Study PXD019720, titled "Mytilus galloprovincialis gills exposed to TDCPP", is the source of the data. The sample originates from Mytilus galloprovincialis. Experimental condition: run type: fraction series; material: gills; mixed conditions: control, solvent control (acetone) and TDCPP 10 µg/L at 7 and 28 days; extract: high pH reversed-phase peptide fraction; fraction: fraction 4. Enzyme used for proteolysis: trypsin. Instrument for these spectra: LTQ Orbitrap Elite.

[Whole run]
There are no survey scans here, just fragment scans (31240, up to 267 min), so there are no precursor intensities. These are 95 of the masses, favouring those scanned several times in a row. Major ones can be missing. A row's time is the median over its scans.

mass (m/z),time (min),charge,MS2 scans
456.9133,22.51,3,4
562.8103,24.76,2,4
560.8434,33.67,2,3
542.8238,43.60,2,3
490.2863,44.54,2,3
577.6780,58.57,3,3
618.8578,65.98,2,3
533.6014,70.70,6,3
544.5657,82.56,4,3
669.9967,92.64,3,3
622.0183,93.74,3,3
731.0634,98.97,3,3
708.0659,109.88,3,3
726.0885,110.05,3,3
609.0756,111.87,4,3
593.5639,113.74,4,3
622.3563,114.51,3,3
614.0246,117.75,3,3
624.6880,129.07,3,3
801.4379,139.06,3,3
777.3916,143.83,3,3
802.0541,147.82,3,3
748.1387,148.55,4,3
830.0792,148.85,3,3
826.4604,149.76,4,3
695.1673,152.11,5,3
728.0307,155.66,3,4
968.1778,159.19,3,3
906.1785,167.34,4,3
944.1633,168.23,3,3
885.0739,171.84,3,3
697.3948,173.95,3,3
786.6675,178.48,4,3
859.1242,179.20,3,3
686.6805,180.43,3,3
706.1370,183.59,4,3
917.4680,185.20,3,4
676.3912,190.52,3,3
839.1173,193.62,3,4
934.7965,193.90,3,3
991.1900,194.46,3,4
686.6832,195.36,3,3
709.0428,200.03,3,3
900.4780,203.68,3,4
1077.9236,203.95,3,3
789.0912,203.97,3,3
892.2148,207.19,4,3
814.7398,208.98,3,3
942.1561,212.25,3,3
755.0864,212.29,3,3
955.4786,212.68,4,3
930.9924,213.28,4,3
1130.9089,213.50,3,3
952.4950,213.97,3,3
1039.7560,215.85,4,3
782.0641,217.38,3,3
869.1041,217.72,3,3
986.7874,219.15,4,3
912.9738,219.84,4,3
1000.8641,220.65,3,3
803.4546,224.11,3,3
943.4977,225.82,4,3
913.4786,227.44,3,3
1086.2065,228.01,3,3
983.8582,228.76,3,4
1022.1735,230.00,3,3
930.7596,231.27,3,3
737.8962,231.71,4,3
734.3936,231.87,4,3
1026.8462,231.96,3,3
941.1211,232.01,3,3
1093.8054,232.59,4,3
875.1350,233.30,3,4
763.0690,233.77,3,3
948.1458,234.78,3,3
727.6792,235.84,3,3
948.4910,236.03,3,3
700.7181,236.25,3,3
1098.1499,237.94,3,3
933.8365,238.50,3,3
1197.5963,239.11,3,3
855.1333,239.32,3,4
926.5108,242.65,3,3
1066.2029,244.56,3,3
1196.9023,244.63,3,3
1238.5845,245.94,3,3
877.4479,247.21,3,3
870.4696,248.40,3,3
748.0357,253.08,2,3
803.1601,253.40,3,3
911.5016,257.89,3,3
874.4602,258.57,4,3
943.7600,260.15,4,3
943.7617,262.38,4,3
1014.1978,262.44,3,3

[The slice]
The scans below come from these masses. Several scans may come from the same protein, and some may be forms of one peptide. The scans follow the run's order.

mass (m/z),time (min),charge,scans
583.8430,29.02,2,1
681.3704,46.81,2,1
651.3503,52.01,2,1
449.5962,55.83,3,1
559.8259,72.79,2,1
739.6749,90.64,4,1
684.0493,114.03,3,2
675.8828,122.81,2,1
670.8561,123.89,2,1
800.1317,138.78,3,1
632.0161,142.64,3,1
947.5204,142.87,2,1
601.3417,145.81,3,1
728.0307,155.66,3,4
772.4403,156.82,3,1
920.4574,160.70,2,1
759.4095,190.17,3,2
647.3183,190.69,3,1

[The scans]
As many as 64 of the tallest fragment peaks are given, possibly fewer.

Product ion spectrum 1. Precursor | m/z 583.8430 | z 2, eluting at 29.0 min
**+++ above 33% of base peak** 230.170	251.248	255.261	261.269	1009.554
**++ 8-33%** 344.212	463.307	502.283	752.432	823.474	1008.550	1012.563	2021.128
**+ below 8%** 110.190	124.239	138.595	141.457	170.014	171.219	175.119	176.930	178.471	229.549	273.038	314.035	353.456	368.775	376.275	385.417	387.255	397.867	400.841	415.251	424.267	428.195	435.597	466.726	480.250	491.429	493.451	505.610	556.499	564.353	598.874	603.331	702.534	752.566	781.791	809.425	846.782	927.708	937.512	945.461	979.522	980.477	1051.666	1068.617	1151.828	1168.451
Sequence: (+229.16)-NASTTSK(+229.16) (prob. 0.90)
From: Cytosolic fatty-acid binding proteins domain-containing protein (MGAL_10B073314, A0A8B6HHV6)
Annotated peaks: 230.17 is whole tag | 344.21 is b1 | 376.28 is y1 | 387.26 is a2 | 415.25 is b2 | 463.31 is y2 | 502.28 is b3 | 564.35 is y3 | 603.33 is b4 | 752.43 is y5 | 823.47 is y6

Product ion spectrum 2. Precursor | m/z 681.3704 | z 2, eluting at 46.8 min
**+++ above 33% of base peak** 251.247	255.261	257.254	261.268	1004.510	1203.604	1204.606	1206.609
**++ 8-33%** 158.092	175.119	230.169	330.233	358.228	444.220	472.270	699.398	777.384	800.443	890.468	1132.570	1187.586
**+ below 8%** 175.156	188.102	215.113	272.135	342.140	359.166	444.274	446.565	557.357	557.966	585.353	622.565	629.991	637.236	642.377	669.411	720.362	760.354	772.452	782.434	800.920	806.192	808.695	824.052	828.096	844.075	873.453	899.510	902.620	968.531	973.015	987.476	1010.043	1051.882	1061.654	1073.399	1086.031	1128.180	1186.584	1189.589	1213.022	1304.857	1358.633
Sequence: (+229.16)-QNIGGTVSSGGR (prob. 0.99)
From: Uncharacterized protein (MGAL_10B038214, A0A8B6CNY4)
Annotated peaks: 158.09 is y1-17 | 175.12 is y1 | 215.11 is y2-17 | 230.17 is whole tag | 272.14 is y3-17 | 330.23 is a1 | 358.23 is b1 | 359.17 is y4-17 | 444.27 is a2 | 472.27 is b2 | 557.36 is a3 | 585.35 is b3 | 642.38 is b4 | 699.40 is b5 | 720.36 is y8 | 760.35 is y9-17 | 772.45 is a6 | 777.38 is y9 | 782.43 is b6-18 | 800.44 is b6 | 890.47 is y10 | 899.51 is b7 | 968.53 is b8-18 | 987.48 is y11-17 | 1004.51 is y11

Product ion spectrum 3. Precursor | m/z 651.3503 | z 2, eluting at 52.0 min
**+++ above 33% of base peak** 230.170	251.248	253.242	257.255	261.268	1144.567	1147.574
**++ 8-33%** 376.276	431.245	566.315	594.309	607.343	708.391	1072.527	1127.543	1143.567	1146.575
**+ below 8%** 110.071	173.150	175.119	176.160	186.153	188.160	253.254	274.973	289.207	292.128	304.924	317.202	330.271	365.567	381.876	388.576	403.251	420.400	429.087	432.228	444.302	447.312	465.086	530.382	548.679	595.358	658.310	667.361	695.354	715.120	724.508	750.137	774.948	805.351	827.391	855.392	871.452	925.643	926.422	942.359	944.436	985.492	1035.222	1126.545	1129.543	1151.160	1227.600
Sequence: (+229.16)-SNYTC(+57.02)AK(+229.16) (prob. 0.99)
From: Prolyl endopeptidase (MGAL_10B066831, A0A8B6BMG3)
Annotated peaks: 230.17 is whole tag | 289.21 is a1 | 317.20 is b1 | 376.28 is y1 | 403.25 is a2 | 431.25 is b2 | 447.31 is y2 | 566.32 is a3 | 594.31 is b3 | 607.34 is y3 | 667.36 is a4 | 695.35 is b4 | 708.39 is y4 | 827.39 is a5 | 855.39 is b5 | 871.45 is y5 | 926.42 is b6 | 985.49 is y6

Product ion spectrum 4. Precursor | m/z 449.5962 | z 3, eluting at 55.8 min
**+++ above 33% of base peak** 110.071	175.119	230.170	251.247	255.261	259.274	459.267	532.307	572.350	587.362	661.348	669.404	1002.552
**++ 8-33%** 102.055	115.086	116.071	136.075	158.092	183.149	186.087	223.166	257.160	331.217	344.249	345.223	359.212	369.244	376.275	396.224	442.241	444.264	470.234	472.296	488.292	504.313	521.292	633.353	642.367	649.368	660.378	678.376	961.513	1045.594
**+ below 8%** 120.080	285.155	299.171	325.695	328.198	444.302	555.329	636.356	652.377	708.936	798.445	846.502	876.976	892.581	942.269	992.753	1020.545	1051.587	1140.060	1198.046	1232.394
Sequence: (+229.16)-RYEPINAVR (prob. 0.99)
From: Transporter (MGAL_10B035031, A0A8B6HP71)
Annotated peaks: 102.06 is E immonium | 136.08 is Y immonium | 158.09 is y1-17 | 175.12 is y1 | 186.09 is internal NA | 230.17 is whole tag | 257.16 is y2-17 | 285.16 is internal NAV | 299.17 is internal INA | 328.20 is y3-17 | 345.22 is y3 | 396.22 is internal PINA | 442.24 is y4-17 | 459.27 is y4 | 532.31 is b2-17 | 555.33 is y5-17 | 572.35 is y5 | 652.38 is y6-17 | 661.35 is b3-17 | 669.40 is y6 | 678.38 is b3 | 798.45 is y7 | 961.51 is y8 | 1002.55 is b6

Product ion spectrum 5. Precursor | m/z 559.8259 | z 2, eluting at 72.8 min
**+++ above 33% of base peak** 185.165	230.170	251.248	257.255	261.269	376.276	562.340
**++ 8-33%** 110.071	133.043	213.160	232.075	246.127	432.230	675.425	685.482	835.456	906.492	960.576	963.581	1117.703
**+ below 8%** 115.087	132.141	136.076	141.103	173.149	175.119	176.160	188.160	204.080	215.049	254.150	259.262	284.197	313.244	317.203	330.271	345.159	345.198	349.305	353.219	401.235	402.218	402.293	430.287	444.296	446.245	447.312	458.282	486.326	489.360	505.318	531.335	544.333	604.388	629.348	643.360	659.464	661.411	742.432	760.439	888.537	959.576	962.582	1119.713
Sequence: VIAC(+57.02)IGEK(+229.16) (prob. 0.99)
From: Triosephosphate isomerase (MGAL_10B024853, A0A8B6BTY3)
Annotated peaks: 133.04 is C(cam) immonium | 185.17 is a2 | 213.16 is b2 | 230.17 is whole tag | 284.20 is b3 | 345.16 is internal IAC(+57.02) | 376.28 is y1 | 505.32 is y2 | 544.33 is y3-18 | 562.34 is y3 | 675.43 is y4 | 835.46 is y5 | 906.49 is y6

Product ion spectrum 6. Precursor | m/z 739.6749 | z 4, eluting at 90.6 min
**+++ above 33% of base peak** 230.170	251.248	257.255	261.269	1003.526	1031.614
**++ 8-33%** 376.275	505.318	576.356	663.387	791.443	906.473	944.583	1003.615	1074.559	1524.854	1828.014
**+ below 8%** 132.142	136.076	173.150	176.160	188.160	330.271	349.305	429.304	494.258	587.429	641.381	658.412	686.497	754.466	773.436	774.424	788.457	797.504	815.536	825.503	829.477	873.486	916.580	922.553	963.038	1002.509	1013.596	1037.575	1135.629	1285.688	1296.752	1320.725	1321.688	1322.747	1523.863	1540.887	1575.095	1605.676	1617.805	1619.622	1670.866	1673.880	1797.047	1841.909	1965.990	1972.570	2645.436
Sequence: (+229.16)-K(+229.16)VEESPPALDK(+229.16)APDQSAEK(+229.16) (prob. 0.99)
From: Uncharacterized protein (MGAL_10B038214, A0A8B6CNY4)
Annotated peaks: 230.17 is whole tag | 376.28 is y1 | 494.26 is internal PPALD | 505.32 is y2 | 576.36 is y3 | 587.43 is b1 | 641.38 is internal DK(+229.16)AP | 663.39 is y4 | 686.50 is b2 | 754.47 is internal PALDK(+229.16) | 773.44 is y5-18 | 774.42 is y5-17 | 791.44 is y5 | 815.54 is b3 | 825.50 is internal PALDK(+229.16)A | 906.47 is y6 | 916.58 is a4 | 944.58 is b4 | 963.04 is y14^2+ | 1003.53 is y7 | 1003.62 is a5 | 1013.60 is b5-18 | 1031.61 is b5 | 1074.56 is y8 | 1296.75 is b8 | 1524.85 is b10 | 1828.01 is y13

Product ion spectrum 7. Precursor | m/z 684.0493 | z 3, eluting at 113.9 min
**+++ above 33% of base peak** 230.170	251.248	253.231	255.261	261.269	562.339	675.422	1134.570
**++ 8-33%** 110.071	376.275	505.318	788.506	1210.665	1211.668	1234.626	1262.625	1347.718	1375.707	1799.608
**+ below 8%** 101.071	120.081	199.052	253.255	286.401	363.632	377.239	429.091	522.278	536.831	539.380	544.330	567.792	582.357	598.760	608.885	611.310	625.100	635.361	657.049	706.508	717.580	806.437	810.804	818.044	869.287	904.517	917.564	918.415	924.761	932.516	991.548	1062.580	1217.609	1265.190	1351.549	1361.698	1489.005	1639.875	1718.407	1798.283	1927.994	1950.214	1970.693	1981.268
Sequence: (+229.16)-RNVFGESDQLIGEK(+229.16) (prob. 0.99)
From: Triosephosphate isomerase (MGAL_10B024853, A0A8B6BTY3)
Annotated peaks: 101.07 is Q immonium | 120.08 is F immonium | 230.17 is whole tag | 376.28 is y1 | 505.32 is y2 | 544.33 is y3-18 | 562.34 is y3 | 567.79 is b8^2+ | 582.36 is b3-17 | 675.42 is y4 | 788.51 is y5 | 904.52 is a6 | 932.52 is b6 | 1134.57 is b8 | 1262.63 is b9 | 1347.72 is a10 | 1375.71 is b10

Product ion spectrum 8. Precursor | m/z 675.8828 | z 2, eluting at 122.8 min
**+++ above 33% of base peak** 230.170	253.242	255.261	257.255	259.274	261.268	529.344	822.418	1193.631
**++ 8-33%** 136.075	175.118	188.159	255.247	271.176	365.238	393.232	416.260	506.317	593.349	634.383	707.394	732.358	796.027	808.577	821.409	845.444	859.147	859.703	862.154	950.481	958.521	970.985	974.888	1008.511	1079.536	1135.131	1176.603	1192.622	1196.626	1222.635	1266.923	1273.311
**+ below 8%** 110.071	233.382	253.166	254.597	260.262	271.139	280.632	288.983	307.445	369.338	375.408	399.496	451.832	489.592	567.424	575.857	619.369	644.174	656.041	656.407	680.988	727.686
Sequence: (+229.16)-YISNDQIRL (prob. 0.99)
From: Transporter (MGAL_10B035031, A0A8B6HP71)
Annotated peaks: 136.08 is Y immonium | 230.17 is whole tag | 271.18 is y2-17 | 365.24 is a1 | 393.23 is b1 | 506.32 is b2 | 529.34 is y4 | 593.35 is b3 | 707.39 is b4 | 822.42 is b5 | 845.44 is y7 | 950.48 is b6 | 958.52 is y8

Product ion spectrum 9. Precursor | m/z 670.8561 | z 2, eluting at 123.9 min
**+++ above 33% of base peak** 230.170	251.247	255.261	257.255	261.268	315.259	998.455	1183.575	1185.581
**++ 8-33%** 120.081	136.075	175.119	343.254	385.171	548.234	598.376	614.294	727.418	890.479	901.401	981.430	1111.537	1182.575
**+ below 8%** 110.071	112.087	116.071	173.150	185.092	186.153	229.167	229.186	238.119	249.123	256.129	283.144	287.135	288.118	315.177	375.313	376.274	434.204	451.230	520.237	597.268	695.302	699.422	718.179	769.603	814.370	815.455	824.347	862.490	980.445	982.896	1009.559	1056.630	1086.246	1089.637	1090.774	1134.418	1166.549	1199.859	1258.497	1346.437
Sequence: (+229.16)-LPSAEYFER (prob. 0.99)
From: Transporter (MGAL_10B035031, A0A8B6HP71)
Annotated peaks: 112.09 is R-17 immonium | 120.08 is F immonium | 136.08 is Y immonium | 175.12 is y1 | 230.17 is whole tag | 238.12 is internal PSA-18 | 256.13 is internal PSA | 287.14 is y2-17 | 288.12 is internal SAE | 315.26 is a1 | 343.25 is b1 | 385.17 is internal PSAE | 434.20 is y3-17 | 451.23 is y3 | 548.23 is internal PSAEY | 597.27 is y4-17 | 598.38 is b4 | 614.29 is y4 | 695.30 is internal PSAEYF | 699.42 is a5 | 727.42 is b5 | 814.37 is y6 | 862.49 is a6 | 890.48 is b6 | 901.40 is y7 | 980.45 is y8-18 | 981.43 is y8-17 | 998.46 is y8

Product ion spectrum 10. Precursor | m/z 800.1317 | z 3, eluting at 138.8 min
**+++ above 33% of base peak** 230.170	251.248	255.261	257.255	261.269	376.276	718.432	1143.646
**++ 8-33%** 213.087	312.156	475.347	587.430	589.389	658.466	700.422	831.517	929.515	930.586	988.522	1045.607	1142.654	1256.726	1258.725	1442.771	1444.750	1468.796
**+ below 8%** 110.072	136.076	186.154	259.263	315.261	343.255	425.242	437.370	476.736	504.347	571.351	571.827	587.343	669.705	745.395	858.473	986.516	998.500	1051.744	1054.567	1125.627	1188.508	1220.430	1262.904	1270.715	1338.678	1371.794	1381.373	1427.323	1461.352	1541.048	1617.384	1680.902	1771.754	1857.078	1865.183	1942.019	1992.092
Sequence: (+229.16)-K(+229.16)APSGEDLPDVLENVK(+229.16) (prob. 0.99)
From: Prolyl endopeptidase (MGAL_10B066831, A0A8B6BMG3)
Annotated peaks: 230.17 is whole tag | 312.16 is internal PDV | 376.28 is y1 | 425.24 is internal LPDV | 475.35 is y2 | 587.43 is b1 | 589.39 is y3 | 658.47 is b2 | 700.42 is y4-18 | 718.43 is y4 | 831.52 is y5 | 930.59 is y6 | 1045.61 is y7 | 1125.63 is b7-18 | 1142.65 is y8 | 1143.65 is b7 | 1256.73 is b8 | 1468.80 is b10

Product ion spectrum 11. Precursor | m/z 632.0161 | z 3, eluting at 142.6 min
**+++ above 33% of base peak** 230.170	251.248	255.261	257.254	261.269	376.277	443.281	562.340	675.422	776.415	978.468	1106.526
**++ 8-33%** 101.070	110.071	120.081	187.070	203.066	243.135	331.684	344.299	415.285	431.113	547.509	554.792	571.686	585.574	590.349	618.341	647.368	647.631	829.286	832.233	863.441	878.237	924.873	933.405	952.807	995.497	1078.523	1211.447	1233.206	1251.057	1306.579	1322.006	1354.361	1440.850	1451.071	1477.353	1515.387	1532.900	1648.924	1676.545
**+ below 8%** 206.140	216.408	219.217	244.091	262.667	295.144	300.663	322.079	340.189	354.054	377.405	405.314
Against scan 7, the neutral mass is about 156.10 Da lighter. Shared peaks include that scan's y1, y3 and y4. Shifted by that mass: that scan's b6 to 776.42 (b5 here), b8 to 978.47 (b7 here), b9 to 1106.53 (b8 here).
Sequence: (+229.16)-NVFGESDQLIGEK(+229.16) (prob. 0.99)
From: Triosephosphate isomerase (MGAL_10B024853, A0A8B6BTY3)
Annotated peaks: 101.07 is Q immonium | 120.08 is F immonium | 230.17 is whole tag | 376.28 is y1 | 415.29 is a2 | 443.28 is b2 | 562.34 is y3 | 590.35 is b3 | 647.37 is b4 | 675.42 is y4 | 776.42 is b5 | 863.44 is b6 | 978.47 is b7 | 1106.53 is b8

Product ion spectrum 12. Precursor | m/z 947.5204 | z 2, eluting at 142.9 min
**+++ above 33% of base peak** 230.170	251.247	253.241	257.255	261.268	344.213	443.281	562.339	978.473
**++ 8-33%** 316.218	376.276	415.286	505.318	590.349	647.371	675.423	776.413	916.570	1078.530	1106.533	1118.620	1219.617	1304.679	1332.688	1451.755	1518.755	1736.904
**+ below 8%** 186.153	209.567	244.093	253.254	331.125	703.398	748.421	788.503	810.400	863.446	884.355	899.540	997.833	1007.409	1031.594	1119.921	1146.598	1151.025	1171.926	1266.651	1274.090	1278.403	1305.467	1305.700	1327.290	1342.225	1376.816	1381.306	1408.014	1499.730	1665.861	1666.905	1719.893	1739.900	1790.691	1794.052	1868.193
The same neutral mass as scan 11, in a different charge state and at about the same time. Recurring here: scan 11's b4, b5, b6, b7, b8, y1, y3 and y4.
Sequence: (+229.16)-NVFGESDQLIGEK(+229.16) (prob. 0.99)
From: Triosephosphate isomerase (MGAL_10B024853, A0A8B6BTY3)
Annotated peaks: 230.17 is whole tag | 316.22 is a1 | 331.13 is internal SDQ | 344.21 is b1 | 376.28 is y1 | 415.29 is a2 | 443.28 is b2 | 505.32 is y2 | 562.34 is y3 | 590.35 is b3 | 647.37 is b4 | 675.42 is y4 | 748.42 is a5 | 776.41 is b5 | 788.50 is y5 | 863.45 is b6 | 899.54 is y6-17 | 916.57 is y6 | 978.47 is b7 | 1031.59 is y7 | 1078.53 is a8 | 1106.53 is b8 | 1118.62 is y8 | 1219.62 is b9 | 1304.68 is y10 | 1332.69 is b10 | 1451.76 is y11 | 1518.76 is b12

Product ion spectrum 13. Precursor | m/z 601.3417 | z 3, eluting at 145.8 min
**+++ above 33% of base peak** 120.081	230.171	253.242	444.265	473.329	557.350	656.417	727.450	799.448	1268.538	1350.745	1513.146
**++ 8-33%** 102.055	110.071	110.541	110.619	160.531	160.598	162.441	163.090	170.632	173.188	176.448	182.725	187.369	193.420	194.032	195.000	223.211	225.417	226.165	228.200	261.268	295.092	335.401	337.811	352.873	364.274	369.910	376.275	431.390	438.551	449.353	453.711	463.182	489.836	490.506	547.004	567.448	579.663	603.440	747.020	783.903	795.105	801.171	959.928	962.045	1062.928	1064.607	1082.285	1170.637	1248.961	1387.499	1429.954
Sequence: (+229.16)-DVLVAEFPDNPK(+229.16) (prob. 0.95)
From: Prolyl endopeptidase (MGAL_10B066831, A0A8B6BMG3)
Annotated peaks: 102.06 is E immonium | 120.08 is F immonium | 230.17 is whole tag | 376.28 is y1 | 444.27 is b2 | 473.33 is y2 | 557.35 is b3 | 656.42 is b4 | 727.45 is b5 | 799.45 is y5

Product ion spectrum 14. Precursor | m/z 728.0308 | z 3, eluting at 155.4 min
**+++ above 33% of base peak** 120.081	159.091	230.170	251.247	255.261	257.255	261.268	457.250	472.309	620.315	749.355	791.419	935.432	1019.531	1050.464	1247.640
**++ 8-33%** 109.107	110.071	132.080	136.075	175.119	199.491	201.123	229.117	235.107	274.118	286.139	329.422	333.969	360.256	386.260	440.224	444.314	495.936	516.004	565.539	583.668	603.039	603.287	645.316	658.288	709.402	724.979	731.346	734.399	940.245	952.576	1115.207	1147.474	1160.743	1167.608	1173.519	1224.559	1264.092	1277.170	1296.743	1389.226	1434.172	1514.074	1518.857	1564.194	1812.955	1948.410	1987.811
Sequence: NK(+229.16)FDGLDLDWEYPANR (prob. 0.99)
From: Chitinase (MGAL_10B011219, A0A8B6E560)
Annotated peaks: 120.08 is F immonium | 136.08 is Y immonium | 159.09 is W immonium | 175.12 is y1 | 201.12 is internal LD-28 | 229.12 is internal LD | 230.17 is whole tag | 286.14 is internal DGL | 440.22 is y4-17 | 444.31 is a2 | 457.25 is y4 | 472.31 is b2 | 603.29 is y5-17 | 620.32 is y5 | 731.35 is y6-18 | 734.40 is b4 | 749.36 is y6 | 791.42 is b5 | 935.43 is y7 | 1019.53 is b7 | 1050.46 is y8 | 1247.64 is b9

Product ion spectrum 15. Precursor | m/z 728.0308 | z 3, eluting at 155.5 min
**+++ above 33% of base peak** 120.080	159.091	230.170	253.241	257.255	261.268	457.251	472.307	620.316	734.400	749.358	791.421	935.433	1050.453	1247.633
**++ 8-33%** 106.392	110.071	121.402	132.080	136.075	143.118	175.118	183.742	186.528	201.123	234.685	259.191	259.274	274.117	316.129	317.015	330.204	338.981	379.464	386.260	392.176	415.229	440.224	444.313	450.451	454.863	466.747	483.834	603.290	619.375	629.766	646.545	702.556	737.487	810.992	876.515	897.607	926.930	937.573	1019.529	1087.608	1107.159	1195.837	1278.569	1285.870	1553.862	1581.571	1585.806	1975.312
The same precursor as scan 14 and at about the same time. Recurring here: scan 14's b7, b9, y1, y4, y5, y6, y7 and y8.
Sequence: NK(+229.16)FDGLDLDWEYPANR (prob. 0.99)
From: Chitinase (MGAL_10B011219, A0A8B6E560)
Annotated peaks: 120.08 is F immonium | 136.08 is Y immonium | 159.09 is W immonium | 175.12 is y1 | 230.17 is whole tag | 316.13 is internal WE | 440.22 is y4-17 | 444.31 is a2 | 457.25 is y4 | 472.31 is b2 | 603.29 is y5-17 | 619.38 is b3 | 620.32 is y5 | 734.40 is b4 | 749.36 is y6 | 791.42 is b5 | 935.43 is y7 | 1019.53 is b7 | 1050.45 is y8 | 1247.63 is b9 | 1278.57 is y10

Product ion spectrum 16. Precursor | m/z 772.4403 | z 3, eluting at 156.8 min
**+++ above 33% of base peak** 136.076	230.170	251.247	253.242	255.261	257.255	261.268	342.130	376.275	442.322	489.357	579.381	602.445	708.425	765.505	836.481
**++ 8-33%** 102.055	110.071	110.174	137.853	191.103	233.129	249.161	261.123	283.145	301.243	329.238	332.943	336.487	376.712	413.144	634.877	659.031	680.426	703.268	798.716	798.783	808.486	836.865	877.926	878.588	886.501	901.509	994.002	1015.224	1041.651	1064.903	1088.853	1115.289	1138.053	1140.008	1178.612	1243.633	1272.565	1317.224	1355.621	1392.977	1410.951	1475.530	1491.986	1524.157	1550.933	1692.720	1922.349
Sequence: (+229.16)-VLHEQPEDPYLYLIK(+229.16) (prob. 0.99)
From: Uncharacterized protein (MGAL_10B058579, A0A8B6CFP2)
Annotated peaks: 102.06 is E immonium | 110.07 is H immonium | 136.08 is Y immonium | 230.17 is whole tag | 301.24 is a1 | 329.24 is b1 | 342.13 is internal PED | 376.28 is y1 | 442.32 is b2 | 489.36 is y2 | 579.38 is b3 | 602.45 is y3 | 680.43 is a4 | 708.43 is b4 | 765.51 is y4 | 808.49 is a5 | 836.48 is b5 | 878.59 is y5 | 1041.65 is y6

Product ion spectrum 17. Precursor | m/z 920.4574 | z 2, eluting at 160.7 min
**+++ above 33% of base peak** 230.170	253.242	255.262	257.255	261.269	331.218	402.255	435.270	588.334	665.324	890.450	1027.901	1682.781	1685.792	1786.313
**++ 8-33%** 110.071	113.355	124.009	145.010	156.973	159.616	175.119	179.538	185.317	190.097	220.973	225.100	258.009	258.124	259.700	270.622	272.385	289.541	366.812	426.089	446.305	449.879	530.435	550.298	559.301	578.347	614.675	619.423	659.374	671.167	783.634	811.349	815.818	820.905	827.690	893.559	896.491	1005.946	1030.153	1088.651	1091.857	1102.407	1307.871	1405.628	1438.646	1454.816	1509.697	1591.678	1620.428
Sequence: (+229.16)-TAWASSGLGDDDIFR (prob. 0.99)
From: Uncharacterized protein (MGAL_10B058579, A0A8B6CFP2)
Annotated peaks: 175.12 is y1 | 230.17 is whole tag | 331.22 is b1 | 402.26 is b2 | 435.27 is y3 | 550.30 is y4 | 588.33 is b3 | 659.37 is b4 | 665.32 is y5 | 890.45 is b7 | 1405.63 is b12 | 1438.65 is y13 | 1509.70 is y14

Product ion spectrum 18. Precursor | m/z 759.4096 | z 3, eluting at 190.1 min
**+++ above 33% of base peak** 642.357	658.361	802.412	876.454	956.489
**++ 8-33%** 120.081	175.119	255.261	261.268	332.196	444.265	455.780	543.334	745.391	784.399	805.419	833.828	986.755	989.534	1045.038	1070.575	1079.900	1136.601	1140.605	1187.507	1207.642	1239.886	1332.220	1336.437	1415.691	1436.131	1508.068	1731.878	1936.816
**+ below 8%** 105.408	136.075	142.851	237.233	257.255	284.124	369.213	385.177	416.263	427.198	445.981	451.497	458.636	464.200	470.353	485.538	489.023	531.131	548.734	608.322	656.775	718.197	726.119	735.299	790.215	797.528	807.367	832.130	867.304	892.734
Sequence: (+229.16)-DVVDSGPGLAFIAYPEGIAR (prob. 0.99)
From: Transporter (MGAL_10B035031, A0A8B6HP71)
Annotated peaks: 120.08 is F immonium | 136.08 is Y immonium | 175.12 is y1 | 284.12 is internal PEG | 332.20 is internal LAF | 416.26 is y4 | 444.27 is b2 | 543.33 is b3 | 642.36 is y6 | 658.36 is b4 | 745.39 is b5 | 784.40 is b6-18 | 802.41 is b6 | 805.42 is y7 | 876.45 is y8 | 956.49 is b8 | 989.53 is y9 | 1136.60 is y10 | 1140.61 is b10 | 1207.64 is y11

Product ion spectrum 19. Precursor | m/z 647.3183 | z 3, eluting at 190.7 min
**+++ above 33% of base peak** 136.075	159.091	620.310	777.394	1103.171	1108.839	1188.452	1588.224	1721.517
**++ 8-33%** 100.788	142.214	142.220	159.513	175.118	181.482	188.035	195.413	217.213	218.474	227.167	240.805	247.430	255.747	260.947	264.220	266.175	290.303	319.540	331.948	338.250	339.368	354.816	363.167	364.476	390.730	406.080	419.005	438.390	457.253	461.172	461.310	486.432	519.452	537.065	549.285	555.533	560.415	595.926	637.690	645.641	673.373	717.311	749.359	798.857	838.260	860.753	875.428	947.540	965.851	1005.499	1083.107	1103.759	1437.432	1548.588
Compared with scan 14, this peptide measures about 242.14 Da lighter. The peaks in common include scan 14's y1, y4, y5 and y6. Moved by the same mass: that scan's b5 to 549.29 (b3 here), b7 to 777.39 (b5 here), b9 to 1005.50 (b7 here).
Sequence: (+229.16)-FDGLDLDWEYPANR (prob. 0.98)
From: Chitinase (MGAL_10B011219, A0A8B6E560)
Annotated peaks: 136.08 is Y immonium | 159.09 is W immonium | 175.12 is y1 | 457.25 is y4 | 549.29 is b3 | 620.31 is y5 | 749.36 is y6 | 777.39 is b5 | 1005.50 is b7

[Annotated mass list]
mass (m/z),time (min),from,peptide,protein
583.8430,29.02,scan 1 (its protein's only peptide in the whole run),(+229.16)-NASTTSK(+229.16),Cytosolic fatty-acid binding proteins domain-containing protein (A0A8B6HHV6) (rests on one peptide)
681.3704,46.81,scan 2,(+229.16)-QNIGGTVSSGGR,Uncharacterized protein (A0A8B6CNY4)
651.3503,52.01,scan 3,(+229.16)-SNYTC(+57.02)AK(+229.16),Prolyl endopeptidase (A0A8B6BMG3)
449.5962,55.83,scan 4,(+229.16)-RYEPINAVR,Transporter (A0A8B6HP71)
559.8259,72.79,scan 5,VIAC(+57.02)IGEK(+229.16),Triosephosphate isomerase (A0A8B6BTY3)
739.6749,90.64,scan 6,(+229.16)-K(+229.16)VEESPPALDK(+229.16)APDQSAEK(+229.16),Uncharacterized protein (A0A8B6CNY4)
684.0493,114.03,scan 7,(+229.16)-RNVFGESDQLIGEK(+229.16),Triosephosphate isomerase (A0A8B6BTY3)
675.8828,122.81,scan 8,(+229.16)-YISNDQIRL,Transporter (A0A8B6HP71)
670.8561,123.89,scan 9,(+229.16)-LPSAEYFER,Transporter (A0A8B6HP71)
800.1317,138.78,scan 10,(+229.16)-K(+229.16)APSGEDLPDVLENVK(+229.16),Prolyl endopeptidase (A0A8B6BMG3)
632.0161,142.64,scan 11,(+229.16)-NVFGESDQLIGEK(+229.16),Triosephosphate isomerase (A0A8B6BTY3)
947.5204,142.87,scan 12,(+229.16)-NVFGESDQLIGEK(+229.16),Triosephosphate isomerase (A0A8B6BTY3)
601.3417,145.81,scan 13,(+229.16)-DVLVAEFPDNPK(+229.16),Prolyl endopeptidase (A0A8B6BMG3)
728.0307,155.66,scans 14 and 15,NK(+229.16)FDGLDLDWEYPANR,Chitinase (A0A8B6E560)
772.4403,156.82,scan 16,(+229.16)-VLHEQPEDPYLYLIK(+229.16),Uncharacterized protein (A0A8B6CFP2)
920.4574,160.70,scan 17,(+229.16)-TAWASSGLGDDDIFR,Uncharacterized protein (A0A8B6CFP2)
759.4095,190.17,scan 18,(+229.16)-DVVDSGPGLAFIAYPEGIAR,Transporter (A0A8B6HP71)
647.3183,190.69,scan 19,(+229.16)-FDGLDLDWEYPANR,Chitinase (A0A8B6E560)

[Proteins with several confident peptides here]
- Scans 2 and 6: 2 peptides of Uncharacterized protein (MGAL_10B038214, A0A8B6CNY4). These scans cover residues 300-318 and 1135-1146 of its 1271 residues.
- Scans 3, 10 and 13: 3 peptides of Prolyl endopeptidase (MGAL_10B066831, A0A8B6BMG3). These scans cover residues 156-171, 221-232 and 539-545 of its 708 residues.
- Scans 4, 8, 9 and 18: 4 peptides of Transporter (MGAL_10B035031, A0A8B6HP71). These scans cover residues 314-322, 484-503, 718-726 and 748-756 of its 756 residues.
- Scans 5, 7, 11 and 12: 3 peptides of Triosephosphate isomerase (MGAL_10B024853, A0A8B6BTY3). These scans cover residues 100-113 and 124-131 of its 251 residues.
- Scans 14, 15 and 19: 2 peptides of Chitinase (MGAL_10B011219, A0A8B6E560). These scans cover residues 393-408 of its 739 residues.
- Scans 16 and 17: 2 peptides of Uncharacterized protein (MGAL_10B058579, A0A8B6CFP2). These scans cover residues 27-41 and 232-246 of its 550 residues.